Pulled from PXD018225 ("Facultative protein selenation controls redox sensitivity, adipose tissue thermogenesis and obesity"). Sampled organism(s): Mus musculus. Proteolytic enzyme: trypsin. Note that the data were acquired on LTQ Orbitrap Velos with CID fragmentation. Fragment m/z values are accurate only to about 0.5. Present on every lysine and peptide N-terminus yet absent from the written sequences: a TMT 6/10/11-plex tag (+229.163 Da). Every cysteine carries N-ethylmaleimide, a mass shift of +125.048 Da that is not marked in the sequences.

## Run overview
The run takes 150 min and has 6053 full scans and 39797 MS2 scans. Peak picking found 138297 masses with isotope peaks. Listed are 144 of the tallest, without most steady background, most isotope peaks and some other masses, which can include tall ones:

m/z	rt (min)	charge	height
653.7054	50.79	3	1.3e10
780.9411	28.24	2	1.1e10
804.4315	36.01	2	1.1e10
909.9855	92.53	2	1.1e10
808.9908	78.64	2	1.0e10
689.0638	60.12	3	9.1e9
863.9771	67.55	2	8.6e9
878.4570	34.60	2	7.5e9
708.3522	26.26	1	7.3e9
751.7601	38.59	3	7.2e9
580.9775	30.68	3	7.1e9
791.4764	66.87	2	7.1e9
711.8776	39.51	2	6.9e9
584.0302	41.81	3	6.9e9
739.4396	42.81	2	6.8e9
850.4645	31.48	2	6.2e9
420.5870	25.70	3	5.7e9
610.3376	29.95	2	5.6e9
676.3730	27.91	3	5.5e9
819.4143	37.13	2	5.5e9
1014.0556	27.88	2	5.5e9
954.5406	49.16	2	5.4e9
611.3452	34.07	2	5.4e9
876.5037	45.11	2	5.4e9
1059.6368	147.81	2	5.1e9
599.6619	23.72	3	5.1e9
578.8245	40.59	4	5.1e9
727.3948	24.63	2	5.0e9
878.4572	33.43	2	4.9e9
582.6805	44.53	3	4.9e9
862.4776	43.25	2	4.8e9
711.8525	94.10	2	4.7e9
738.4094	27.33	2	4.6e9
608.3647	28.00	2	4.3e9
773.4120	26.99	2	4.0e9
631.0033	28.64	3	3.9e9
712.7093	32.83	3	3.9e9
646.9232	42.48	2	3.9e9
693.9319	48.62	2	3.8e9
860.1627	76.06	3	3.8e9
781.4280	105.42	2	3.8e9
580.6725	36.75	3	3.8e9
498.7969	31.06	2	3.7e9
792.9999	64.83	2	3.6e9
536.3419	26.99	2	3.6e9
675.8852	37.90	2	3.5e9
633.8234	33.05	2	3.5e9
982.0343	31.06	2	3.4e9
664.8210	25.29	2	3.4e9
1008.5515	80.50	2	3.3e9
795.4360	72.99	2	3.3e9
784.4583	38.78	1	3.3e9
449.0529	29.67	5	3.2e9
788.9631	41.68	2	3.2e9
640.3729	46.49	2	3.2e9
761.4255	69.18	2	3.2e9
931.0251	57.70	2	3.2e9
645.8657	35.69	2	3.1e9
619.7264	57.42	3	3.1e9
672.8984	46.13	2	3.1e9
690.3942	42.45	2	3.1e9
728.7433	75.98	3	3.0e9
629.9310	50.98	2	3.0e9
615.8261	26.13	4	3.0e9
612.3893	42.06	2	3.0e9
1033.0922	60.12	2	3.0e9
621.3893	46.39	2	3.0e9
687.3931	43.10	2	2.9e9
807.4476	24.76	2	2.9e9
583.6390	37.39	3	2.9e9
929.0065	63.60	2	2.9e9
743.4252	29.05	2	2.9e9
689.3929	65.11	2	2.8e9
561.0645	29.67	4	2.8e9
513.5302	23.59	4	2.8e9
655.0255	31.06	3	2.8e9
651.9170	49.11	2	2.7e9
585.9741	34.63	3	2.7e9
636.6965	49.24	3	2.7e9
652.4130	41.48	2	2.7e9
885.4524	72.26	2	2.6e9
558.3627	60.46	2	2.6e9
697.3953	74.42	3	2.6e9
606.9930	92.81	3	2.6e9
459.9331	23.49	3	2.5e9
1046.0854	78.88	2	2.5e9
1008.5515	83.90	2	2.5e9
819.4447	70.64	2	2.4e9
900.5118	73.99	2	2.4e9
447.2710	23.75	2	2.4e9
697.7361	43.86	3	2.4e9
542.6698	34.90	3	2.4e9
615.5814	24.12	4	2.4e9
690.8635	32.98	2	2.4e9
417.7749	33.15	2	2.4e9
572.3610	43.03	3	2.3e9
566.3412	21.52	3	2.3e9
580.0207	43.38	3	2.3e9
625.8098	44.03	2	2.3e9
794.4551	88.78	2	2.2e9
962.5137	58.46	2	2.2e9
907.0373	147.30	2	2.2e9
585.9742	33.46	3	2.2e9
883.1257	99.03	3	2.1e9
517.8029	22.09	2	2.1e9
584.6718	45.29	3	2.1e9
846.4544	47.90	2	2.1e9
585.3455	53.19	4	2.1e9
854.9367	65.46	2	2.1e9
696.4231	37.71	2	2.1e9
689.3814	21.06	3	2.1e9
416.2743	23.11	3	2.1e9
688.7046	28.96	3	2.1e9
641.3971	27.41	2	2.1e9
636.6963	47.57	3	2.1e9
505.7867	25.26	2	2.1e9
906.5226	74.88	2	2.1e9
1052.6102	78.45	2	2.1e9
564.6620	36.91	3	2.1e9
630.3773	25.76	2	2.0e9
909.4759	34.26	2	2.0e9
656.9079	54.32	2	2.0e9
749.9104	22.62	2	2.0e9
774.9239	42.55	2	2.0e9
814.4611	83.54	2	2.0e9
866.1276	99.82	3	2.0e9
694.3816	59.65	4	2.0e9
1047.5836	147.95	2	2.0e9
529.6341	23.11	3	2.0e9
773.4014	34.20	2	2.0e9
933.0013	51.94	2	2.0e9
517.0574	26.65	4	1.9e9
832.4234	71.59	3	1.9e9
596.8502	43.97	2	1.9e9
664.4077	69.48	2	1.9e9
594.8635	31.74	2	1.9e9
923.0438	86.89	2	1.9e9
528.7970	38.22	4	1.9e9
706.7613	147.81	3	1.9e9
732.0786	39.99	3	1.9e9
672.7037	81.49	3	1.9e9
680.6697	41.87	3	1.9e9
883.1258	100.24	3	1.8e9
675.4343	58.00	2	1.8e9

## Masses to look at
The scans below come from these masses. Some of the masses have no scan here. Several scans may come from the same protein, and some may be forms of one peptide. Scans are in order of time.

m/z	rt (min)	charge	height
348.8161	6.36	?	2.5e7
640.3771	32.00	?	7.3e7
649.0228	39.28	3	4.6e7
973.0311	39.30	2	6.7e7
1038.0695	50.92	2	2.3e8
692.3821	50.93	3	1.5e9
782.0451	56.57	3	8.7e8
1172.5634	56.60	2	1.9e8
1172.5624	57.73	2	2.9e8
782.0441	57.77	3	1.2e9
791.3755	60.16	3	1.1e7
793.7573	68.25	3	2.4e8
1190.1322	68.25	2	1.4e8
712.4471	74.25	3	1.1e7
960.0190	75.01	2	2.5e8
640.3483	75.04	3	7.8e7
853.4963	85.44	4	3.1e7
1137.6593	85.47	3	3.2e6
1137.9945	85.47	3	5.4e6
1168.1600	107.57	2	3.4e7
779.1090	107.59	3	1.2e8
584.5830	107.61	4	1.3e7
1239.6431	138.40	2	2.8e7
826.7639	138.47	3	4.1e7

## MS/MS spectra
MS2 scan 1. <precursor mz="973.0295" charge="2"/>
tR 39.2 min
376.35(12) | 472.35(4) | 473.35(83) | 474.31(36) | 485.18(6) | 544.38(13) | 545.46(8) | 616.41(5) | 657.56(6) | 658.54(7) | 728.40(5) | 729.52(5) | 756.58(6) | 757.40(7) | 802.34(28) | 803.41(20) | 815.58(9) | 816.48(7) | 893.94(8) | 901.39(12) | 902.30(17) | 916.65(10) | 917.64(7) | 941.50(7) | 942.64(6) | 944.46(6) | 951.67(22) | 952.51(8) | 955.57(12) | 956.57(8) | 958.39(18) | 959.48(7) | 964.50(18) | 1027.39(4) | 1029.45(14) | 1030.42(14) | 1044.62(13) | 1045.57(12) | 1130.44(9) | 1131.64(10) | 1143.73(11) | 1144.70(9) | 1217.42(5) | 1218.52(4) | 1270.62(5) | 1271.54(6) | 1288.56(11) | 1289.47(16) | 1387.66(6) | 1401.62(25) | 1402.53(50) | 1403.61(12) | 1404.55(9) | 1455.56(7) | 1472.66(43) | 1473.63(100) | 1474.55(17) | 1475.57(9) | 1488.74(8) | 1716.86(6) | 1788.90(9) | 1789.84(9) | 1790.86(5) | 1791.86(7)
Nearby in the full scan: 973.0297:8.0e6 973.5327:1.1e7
Likeliest peptide: CTGGEVGATSALAPK
Confidence in the match: near certain, 99%
Peak annotations:
376.35,y1
473.35,y2
544.38,y3
657.56,y4
728.40,y5
815.58,y6
916.65,y7
1044.62,y9
1143.73,y10
616.41,b3
802.34,b5
901.39,b6
958.39,b7
1029.45,b8
1130.44,b9
1217.42,b10
1288.56,b11
1401.62,b12
1472.66,b13
1270.62,b11-H2O
1271.54,b11-NH3
474.31,y2 iso1
917.64,y7 iso1
959.48,b7 iso1
1144.70,y10 iso1
1218.52,b10 iso1

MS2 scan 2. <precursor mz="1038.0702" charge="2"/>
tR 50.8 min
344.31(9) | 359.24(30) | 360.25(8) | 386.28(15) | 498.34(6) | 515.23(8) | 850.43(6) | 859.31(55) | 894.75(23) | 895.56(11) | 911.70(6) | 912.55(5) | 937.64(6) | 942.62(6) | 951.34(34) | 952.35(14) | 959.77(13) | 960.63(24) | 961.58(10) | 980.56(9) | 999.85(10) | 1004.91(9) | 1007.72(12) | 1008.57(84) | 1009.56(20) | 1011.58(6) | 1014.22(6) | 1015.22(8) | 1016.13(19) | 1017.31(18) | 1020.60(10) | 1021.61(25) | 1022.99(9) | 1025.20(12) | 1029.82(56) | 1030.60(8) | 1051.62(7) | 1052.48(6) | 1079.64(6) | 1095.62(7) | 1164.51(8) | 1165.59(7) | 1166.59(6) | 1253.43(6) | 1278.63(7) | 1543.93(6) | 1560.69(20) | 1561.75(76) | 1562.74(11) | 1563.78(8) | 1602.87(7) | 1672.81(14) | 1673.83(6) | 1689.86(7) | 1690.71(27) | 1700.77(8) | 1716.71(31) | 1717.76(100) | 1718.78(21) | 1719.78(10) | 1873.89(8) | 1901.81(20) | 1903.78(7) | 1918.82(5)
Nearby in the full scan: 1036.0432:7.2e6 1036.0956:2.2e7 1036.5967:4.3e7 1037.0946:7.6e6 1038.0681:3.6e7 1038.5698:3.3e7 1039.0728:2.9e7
Likeliest peptide: REPWLLASQYQDAIR
Confidence in the match: near certain, 99%
Peak annotations:
359.24,y3
980.56,y8
1051.62,y9
1164.51,y10
1560.69,y13
1689.86,y14
386.28,b1
515.23,b2
911.70,b5
1095.62,b7
1716.71,b12
859.31,b12(2+)
951.34,b14(2+)
1543.93,y13-NH3
1672.81,y14-NH3
498.34,b2-NH3
1007.72,b6-NH3
894.75,b13(2+) or b5-NH3
1029.82,precursor-NH3(2+)
360.25,y3 iso1
1673.83,y14-NH3 iso1

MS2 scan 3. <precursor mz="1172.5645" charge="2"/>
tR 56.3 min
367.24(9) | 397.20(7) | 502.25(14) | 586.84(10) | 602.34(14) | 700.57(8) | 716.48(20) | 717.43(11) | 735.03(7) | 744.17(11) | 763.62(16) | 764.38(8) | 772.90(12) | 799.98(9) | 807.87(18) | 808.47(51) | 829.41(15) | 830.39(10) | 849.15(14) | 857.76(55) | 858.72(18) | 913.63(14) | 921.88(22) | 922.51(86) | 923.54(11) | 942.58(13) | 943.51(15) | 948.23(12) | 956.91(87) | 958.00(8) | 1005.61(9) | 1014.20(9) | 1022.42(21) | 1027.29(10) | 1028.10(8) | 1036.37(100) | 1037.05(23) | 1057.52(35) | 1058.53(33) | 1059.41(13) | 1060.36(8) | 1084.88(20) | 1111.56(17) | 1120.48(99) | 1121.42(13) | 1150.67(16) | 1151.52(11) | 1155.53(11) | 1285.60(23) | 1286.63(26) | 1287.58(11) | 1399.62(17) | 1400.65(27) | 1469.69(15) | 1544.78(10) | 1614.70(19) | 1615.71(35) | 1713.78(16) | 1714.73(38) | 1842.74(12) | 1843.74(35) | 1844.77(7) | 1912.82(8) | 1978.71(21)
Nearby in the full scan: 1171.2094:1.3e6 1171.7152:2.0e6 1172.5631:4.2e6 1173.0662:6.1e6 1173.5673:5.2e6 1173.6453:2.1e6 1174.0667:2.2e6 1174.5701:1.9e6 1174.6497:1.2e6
Likeliest peptide: HPHDIIDDINSGAVECPAS
Confidence in the match: near certain, 99%
Peak annotations:
502.25,y4
367.24,b1
716.48,b4
829.41,b5
942.58,b6
1057.52,b7
1285.60,b9
1399.62,b10
700.57,b10(2+)
1614.70,b13
807.87,b13(2+)
1713.78,b14
857.76,b14(2+)
1842.74,b15
921.88,b15(2+)
1036.37,b16(2+)
1120.48,b18(2+)
1469.69,b11-NH3
735.03,b11-H2O(2+)
1155.53,y11-NH3 or b8-NH3
717.43,b4 iso1
830.39,b5 iso1

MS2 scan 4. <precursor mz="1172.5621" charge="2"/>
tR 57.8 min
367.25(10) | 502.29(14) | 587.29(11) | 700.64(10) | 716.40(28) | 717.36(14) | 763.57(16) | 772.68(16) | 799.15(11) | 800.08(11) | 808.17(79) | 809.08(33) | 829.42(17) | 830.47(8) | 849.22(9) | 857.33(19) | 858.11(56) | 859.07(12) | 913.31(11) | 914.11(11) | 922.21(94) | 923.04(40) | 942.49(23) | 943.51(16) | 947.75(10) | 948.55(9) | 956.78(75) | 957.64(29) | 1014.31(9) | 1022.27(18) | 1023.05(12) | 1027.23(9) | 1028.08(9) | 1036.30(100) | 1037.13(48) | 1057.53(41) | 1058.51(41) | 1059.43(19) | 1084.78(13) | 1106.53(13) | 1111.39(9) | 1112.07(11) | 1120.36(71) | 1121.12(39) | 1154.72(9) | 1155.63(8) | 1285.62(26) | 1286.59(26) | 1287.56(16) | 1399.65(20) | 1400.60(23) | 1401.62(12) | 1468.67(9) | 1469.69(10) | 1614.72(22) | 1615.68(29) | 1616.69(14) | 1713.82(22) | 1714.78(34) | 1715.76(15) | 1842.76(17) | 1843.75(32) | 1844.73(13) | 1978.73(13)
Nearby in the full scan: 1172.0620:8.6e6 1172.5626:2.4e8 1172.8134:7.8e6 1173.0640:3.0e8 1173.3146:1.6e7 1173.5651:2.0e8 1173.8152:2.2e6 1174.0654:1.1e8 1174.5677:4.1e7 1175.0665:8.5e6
The same precursor as scan 3, but 2 min later. Recurring here: scan 3's b9, b10, b13, b13(2+), b14, b15, b15(2+) and y4.
Likeliest peptide: HPHDIIDDINSGAVECPAS
Confidence in the match: near certain, 99%
Peak annotations:
502.29,y4
1059.43,y10
367.25,b1
716.40,b4
829.42,b5
942.49,b6
1057.53,b7
1285.62,b9
1399.65,b10
1614.72,b13
808.17,b13(2+)
1713.82,b14
1842.76,b15
922.21,b15(2+)
1468.67,b11-H2O
1469.69,b11-NH3
717.36,b4 iso1
830.47,b5 iso1
943.51,b6 iso1
1286.59,b9 iso1

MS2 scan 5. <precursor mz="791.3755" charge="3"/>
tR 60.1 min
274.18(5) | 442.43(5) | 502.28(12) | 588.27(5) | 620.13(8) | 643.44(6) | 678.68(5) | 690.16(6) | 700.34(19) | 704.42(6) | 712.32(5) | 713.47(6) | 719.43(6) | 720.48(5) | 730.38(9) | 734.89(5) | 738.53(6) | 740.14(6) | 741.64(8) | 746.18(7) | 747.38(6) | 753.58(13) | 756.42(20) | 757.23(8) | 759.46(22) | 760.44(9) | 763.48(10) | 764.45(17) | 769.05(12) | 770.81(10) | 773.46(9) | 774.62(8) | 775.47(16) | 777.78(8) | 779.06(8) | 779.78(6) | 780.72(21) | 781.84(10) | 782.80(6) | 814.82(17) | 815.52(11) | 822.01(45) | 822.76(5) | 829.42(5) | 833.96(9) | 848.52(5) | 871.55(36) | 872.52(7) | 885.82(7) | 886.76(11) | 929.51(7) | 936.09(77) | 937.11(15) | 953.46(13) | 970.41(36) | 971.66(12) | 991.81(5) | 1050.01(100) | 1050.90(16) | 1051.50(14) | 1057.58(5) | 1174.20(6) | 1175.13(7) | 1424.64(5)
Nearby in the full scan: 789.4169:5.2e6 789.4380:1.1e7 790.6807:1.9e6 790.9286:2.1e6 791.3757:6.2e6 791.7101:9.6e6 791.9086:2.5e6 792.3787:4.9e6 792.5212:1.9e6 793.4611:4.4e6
Likeliest peptide: HPHDIIDDINS[Formyl]GAVECPAS
Confidence in the match: toss-up, 40%
Close rivals: something else - toss-up, 60%
Peak annotations:
274.18,y3
502.28,y4
730.38,y6
829.42,b5
1057.58,b7
643.44,b9(2+)
822.01,b13(2+)
871.55,b14(2+)
936.09,b15(2+)
1050.01,b16(2+)
756.42,b18(3+)
712.32,y6-H2O
700.34,b10(2+) or b16(3+)
777.78,b12-H2O(2+) or b12-NH3(2+)

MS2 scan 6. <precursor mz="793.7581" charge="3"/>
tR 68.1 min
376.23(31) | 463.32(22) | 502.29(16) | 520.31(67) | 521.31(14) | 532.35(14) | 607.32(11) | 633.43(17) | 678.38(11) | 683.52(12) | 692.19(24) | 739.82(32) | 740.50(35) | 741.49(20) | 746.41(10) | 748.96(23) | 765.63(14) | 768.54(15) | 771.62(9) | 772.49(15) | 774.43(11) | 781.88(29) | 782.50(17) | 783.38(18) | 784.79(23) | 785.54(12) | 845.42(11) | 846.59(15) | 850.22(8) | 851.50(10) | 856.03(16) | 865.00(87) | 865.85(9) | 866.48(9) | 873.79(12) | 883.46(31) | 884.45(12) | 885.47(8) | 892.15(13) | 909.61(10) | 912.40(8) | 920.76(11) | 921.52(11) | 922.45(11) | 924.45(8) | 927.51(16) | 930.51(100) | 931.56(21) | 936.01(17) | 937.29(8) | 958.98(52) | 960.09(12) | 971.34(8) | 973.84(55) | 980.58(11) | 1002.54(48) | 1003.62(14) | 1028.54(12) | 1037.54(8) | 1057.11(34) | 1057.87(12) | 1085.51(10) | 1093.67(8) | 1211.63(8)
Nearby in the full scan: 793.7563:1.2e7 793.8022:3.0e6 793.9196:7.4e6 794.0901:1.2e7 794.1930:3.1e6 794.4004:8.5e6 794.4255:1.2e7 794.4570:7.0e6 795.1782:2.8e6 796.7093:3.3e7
Likeliest peptide: YYLEETGPNSISYLGSK
Confidence in the match: near certain, 99%
Peak annotations:
376.23,y1
463.32,y2
520.31,y3
633.43,y4
883.46,y6
856.03,y14(2+)
912.40,y15(2+)
927.51,b5
1028.54,b6
1085.51,b7
748.96,b11(2+)
930.51,b14(2+)
958.98,b15(2+)
1002.54,b16(2+)
502.29,y3-H2O
866.48,y6-NH3
683.52,b10-H2O(2+)
739.82,b11-H2O(2+)
865.00,b13-H2O(2+)
921.52,b14-H2O(2+)
521.31,y3 iso1
884.45,y6 iso1

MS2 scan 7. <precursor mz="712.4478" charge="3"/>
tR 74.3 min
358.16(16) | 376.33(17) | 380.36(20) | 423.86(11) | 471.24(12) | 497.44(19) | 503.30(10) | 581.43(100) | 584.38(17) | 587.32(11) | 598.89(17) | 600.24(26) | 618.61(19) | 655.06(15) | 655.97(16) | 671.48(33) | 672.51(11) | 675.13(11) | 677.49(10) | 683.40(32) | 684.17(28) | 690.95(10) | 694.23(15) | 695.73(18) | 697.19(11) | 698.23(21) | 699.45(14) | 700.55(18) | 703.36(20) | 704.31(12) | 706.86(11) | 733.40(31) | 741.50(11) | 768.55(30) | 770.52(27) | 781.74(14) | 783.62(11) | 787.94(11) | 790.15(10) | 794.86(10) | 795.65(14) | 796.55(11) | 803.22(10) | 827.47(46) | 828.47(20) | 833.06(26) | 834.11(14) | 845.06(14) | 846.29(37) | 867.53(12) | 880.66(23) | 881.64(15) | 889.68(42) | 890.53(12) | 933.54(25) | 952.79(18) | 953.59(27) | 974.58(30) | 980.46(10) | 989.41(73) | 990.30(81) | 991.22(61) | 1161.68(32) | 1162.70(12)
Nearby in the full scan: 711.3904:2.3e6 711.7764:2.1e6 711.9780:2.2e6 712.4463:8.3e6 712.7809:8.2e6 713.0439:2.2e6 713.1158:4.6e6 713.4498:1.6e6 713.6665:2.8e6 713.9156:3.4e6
Likeliest peptide: QIEAVGFPAFIKK
Confidence in the match: near certain, 99%
Peak annotations:
376.33,y1
733.40,y2
846.29,y3
497.44,y4(2+)
1161.68,y6
581.43,y6(2+)
655.06,y7(2+)
683.40,y8(2+)
768.55,y10(2+)
833.06,y11(2+)
889.68,y12(2+)
358.16,b1
471.24,b2
600.24,b3
671.48,b4
770.52,b5
827.47,b6
974.58,b7
880.66,b12(2+) or y12-H2O(2+)
672.51,b4 iso1
828.47,b6 iso1
1162.70,y6 iso1

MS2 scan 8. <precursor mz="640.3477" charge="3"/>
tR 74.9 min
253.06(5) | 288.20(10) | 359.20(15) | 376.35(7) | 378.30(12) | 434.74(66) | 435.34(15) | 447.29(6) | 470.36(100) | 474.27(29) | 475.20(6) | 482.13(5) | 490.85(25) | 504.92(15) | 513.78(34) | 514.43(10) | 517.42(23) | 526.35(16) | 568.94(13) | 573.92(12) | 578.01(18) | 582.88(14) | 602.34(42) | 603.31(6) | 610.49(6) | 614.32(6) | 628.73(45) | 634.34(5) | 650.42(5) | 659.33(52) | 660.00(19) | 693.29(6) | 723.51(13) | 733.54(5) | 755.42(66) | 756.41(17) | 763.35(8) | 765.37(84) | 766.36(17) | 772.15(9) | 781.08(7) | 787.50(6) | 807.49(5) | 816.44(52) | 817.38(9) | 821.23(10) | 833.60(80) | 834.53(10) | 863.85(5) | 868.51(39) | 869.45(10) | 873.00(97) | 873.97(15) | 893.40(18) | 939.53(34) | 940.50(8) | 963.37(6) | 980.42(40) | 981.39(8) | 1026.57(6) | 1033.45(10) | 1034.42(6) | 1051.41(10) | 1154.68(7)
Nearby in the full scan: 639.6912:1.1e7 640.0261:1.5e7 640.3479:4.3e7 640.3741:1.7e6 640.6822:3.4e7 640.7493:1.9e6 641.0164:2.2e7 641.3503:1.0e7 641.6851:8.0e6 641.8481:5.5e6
Against scan 2, the neutral mass is about 156.10 Da lighter. Recurring here: scan 2's y8 and y9. Moved by the same mass, divided by the ion's charge: that scan's b5 to 755.42 (b4 here), b7 to 939.53 (b6 here), b14(2+) to 873.00 (b13(2+) here).
Likeliest peptide: EPWLLASQYQDAIR
Confidence in the match: near certain, 99%
Peak annotations:
288.20,y2
474.27,y4
602.34,y5
765.37,y6
893.40,y7
447.29,y7(2+)
980.42,y8
490.85,y8(2+)
1051.41,y9
526.35,y9(2+)
582.88,y10(2+)
755.42,b4
378.30,b4(2+)
868.51,b5
434.74,b5(2+)
939.53,b6
470.36,b6(2+)
1026.57,b7
513.78,b7(2+)
1154.68,b8
578.01,b8(2+)
659.33,b9(2+)
816.44,b12(2+)
873.00,b13(2+)
1033.45,y9-H2O
517.42,y9-H2O(2+)
573.92,y10-H2O(2+)
504.92,b7-H2O(2+)
568.94,b8-H2O(2+)
650.42,b9-H2O(2+)
807.49,b12-H2O(2+)
863.85,b13-H2O(2+)
614.32,a3
359.20,y3 or b1
723.51,b10(2+) or y12-H2O(2+)
634.34,precursor-H2O(3+)
475.20,y4 iso1
603.31,y5 iso1
756.41,b4 iso1
766.36,y6 iso1
869.45,b5 iso1
940.50,b6 iso1
981.39,y8 iso1
1034.42,y9-H2O iso1

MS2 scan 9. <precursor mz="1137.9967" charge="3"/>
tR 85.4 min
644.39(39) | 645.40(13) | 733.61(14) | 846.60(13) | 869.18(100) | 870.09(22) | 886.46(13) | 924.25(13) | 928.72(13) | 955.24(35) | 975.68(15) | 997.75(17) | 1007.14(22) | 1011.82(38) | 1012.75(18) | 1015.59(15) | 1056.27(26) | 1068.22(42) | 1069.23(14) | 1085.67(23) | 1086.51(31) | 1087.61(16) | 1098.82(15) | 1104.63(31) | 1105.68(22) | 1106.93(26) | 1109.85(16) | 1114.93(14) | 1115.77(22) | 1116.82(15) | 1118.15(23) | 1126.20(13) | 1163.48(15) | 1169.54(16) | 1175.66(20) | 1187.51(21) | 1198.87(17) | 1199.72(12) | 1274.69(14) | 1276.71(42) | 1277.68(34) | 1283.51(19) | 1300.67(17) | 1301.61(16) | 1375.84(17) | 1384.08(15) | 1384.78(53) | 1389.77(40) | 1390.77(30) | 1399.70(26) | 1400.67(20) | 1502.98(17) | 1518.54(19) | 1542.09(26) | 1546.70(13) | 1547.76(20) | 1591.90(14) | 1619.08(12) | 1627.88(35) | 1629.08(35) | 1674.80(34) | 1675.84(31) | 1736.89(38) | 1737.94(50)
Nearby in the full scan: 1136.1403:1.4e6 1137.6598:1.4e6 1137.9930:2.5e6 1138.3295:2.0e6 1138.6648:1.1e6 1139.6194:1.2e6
Likeliest peptide: VSLDNQEATIVFQPHLITAEEIKK via the M+1 peak
Confidence in the match: near certain, 98%
Peak annotations:
733.61,y2
846.60,y3
975.68,y4
1104.63,y5
1175.66,y6
1276.71,y7
1389.77,y8
1502.98,y9
1736.89,y11
869.18,y11(2+)
1056.27,y14(2+)
1163.48,y16(2+)
1198.87,y17(2+)
1384.78,y20(2+)
1542.09,y23(2+)
644.39,b4
886.46,b6
1015.59,b7
1086.51,b8
1187.51,b9
1300.67,b10
1399.70,b11
1546.70,b12
1674.80,b13
955.24,b15(2+)
1011.82,b16(2+)
1068.22,b17(2+)
1518.54,b23(2+)
1169.54,b9-H2O
1283.51,b21(2+) or b10-NH3
645.40,b4 iso1
1105.68,y5 iso1
1277.68,y7 iso1
1301.61,b10 iso1
1390.77,y8 iso1
1400.67,b11 iso1
1675.84,b13 iso1
1737.94,y11 iso1

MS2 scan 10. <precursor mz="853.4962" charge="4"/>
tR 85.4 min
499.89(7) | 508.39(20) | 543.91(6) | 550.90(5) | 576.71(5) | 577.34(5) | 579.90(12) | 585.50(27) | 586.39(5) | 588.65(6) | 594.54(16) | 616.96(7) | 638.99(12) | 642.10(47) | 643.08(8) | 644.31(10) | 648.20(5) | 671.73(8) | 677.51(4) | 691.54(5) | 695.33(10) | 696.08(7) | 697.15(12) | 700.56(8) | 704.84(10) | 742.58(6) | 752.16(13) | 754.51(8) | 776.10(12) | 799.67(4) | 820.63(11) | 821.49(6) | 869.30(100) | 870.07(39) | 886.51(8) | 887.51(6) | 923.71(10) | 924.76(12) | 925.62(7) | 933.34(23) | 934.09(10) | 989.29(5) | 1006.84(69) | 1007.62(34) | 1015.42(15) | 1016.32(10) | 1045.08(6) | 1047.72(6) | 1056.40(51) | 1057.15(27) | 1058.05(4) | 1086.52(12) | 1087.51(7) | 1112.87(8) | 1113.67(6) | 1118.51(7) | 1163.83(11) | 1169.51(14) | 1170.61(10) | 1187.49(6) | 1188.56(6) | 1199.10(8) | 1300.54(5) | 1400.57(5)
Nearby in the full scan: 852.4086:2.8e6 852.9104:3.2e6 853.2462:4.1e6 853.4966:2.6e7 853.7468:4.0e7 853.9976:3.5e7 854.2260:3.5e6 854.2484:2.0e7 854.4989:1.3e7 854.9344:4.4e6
Likeliest peptide: VSLDNQEATIVFQPHLITAEEIKK
Confidence in the match: near certain, 99%
Peak annotations:
638.99,y7(2+)
695.33,y8(2+)
752.16,y9(2+)
820.63,y10(2+)
933.34,y12(2+)
1006.84,y13(2+)
1056.40,y14(2+)
1112.87,y15(2+)
776.10,y16(3+)
644.31,b4
1015.42,b7
508.39,b7(2+)
1086.52,b8
1187.49,b9
594.54,b9(2+)
1300.54,b10
1118.51,b18(2+)
1169.51,b9-H2O
869.30,y11(2+) or b6-NH3
886.51,b6 or b14(2+)
1016.32,b7 iso1
1087.51,b8 iso1
1170.61,b9-H2O iso1

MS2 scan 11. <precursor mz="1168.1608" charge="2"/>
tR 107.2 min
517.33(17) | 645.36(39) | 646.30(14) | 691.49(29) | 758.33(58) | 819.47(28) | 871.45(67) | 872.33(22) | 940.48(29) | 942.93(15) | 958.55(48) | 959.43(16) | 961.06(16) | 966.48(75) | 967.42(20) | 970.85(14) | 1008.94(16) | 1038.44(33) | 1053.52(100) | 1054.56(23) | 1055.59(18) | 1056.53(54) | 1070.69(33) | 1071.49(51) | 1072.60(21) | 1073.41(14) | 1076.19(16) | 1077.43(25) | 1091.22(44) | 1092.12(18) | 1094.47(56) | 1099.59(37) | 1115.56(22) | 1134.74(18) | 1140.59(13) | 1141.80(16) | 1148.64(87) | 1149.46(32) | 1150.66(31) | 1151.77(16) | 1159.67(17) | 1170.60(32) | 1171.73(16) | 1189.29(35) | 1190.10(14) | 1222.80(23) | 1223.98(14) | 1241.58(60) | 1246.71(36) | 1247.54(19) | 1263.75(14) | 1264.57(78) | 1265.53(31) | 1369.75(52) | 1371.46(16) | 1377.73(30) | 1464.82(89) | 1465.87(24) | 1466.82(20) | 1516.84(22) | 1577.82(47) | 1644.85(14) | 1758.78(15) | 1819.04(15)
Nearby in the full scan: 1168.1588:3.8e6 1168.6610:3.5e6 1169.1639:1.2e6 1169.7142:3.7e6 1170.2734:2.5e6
Likeliest peptide: ASEQILSLVAQFQNNSK
Confidence in the match: near certain, 99%
Peak annotations:
691.49,y4
819.47,y5
966.48,y6
1094.47,y7
1264.57,y9
1377.73,y10
1464.82,y11
1577.82,y12
1819.04,y14
517.33,b3
645.36,b4
758.33,b5
871.45,b6
958.55,b7
1071.49,b8
1170.60,b9
1241.58,b10
1369.75,b11
1516.84,b12
1644.85,b13
1758.78,b14
1077.43,y7-NH3
1008.94,y16-H2O(2+)
940.48,b7-H2O
1053.52,b8-H2O
646.30,b4 iso1
872.33,b6 iso1
959.43,b7 iso1
967.42,y6 iso1
1072.60,b8 iso1
1171.73,b9 iso1
1265.53,y9 iso1
1465.87,y11 iso1

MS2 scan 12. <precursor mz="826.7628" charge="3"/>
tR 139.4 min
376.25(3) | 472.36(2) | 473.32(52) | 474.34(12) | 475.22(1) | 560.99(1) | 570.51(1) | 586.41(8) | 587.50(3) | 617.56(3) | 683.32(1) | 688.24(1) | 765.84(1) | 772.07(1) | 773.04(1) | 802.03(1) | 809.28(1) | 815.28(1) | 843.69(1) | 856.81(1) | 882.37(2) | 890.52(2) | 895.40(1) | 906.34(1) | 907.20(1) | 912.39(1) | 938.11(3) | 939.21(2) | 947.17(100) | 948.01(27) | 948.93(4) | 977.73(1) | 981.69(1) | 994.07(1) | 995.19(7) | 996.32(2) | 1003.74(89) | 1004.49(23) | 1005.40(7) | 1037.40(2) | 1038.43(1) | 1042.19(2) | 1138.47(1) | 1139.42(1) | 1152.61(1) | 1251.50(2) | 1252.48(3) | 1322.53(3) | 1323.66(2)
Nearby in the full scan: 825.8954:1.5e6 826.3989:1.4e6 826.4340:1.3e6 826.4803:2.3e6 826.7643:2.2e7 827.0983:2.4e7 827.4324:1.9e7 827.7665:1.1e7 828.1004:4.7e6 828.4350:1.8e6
Likeliest peptide: FLDGDEMTLADCNLLPK
Confidence in the match: near certain, 99%
Peak annotations:
376.25,y1
473.32,y2
586.41,y3
1037.40,b7
1251.50,b9
1322.53,b10
947.17,b14(2+)
1003.74,b15(2+)
474.34,y2 iso1
587.50,y3 iso1
1038.43,b7 iso1
1323.66,b10 iso1

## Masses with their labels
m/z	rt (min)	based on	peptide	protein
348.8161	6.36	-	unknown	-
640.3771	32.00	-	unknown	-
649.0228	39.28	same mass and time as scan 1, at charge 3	CTGGEVGATSALAPK	Rpl12
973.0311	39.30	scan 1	CTGGEVGATSALAPK	Rpl12
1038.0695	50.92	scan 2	REPWLLASQYQDAIR	Ganab
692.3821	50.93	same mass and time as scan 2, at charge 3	REPWLLASQYQDAIR	Ganab
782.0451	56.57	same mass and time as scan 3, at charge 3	HPHDIIDDINSGAVECPAS	Rpl12
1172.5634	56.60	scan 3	HPHDIIDDINSGAVECPAS	Rpl12
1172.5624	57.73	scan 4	HPHDIIDDINSGAVECPAS	Rpl12
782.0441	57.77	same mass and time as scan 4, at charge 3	HPHDIIDDINSGAVECPAS	Rpl12
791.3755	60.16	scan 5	HPHDIIDDINS[Formyl]GAVECPAS (only a guess)	Rpl12, if the peptide is right
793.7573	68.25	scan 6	YYLEETGPNSISYLGSK	Mlycd
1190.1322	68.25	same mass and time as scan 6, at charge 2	YYLEETGPNSISYLGSK	Mlycd
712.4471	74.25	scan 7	QIEAVGFPAFIKK	Atp7a
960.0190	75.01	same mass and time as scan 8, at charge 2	EPWLLASQYQDAIR	Ganab
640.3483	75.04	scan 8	EPWLLASQYQDAIR	Ganab
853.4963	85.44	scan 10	VSLDNQEATIVFQPHLITAEEIKK	Atp7a
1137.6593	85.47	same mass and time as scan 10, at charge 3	VSLDNQEATIVFQPHLITAEEIKK	Atp7a
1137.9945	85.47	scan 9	VSLDNQEATIVFQPHLITAEEIKK via the M+1 peak	Atp7a
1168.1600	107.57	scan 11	ASEQILSLVAQFQNNSK	Mlycd
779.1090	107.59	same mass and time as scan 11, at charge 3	ASEQILSLVAQFQNNSK	Mlycd
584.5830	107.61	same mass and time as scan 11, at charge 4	ASEQILSLVAQFQNNSK	Mlycd
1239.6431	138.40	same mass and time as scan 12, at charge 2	FLDGDEMTLADCNLLPK	Clic4
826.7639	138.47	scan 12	FLDGDEMTLADCNLLPK	Clic4

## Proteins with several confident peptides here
- Scans 1, 3 and 4: 2 peptides of Large ribosomal subunit protein uL11 (Rpl12, P35979). These scans cover residues 17-31 and 147-165 of its 165 residues. Scan 5 may belong here too.
- Scans 2 and 8: 2 peptides of Neutral alpha-glucosidase AB (Ganab, Q8BHN3). These scans cover residues 684-698 of its 944 residues.
- Scans 6 and 11: 2 peptides of Malonyl-CoA decarboxylase, mitochondrial (Mlycd, Q99J39). These scans cover residues 455-471 and 475-491 of its 492 residues.
- Scans 7, 9 and 10: 2 peptides of Copper-transporting ATPase 1 (Atp7a, Q64430). These scans cover residues 204-240 of its 1491 residues.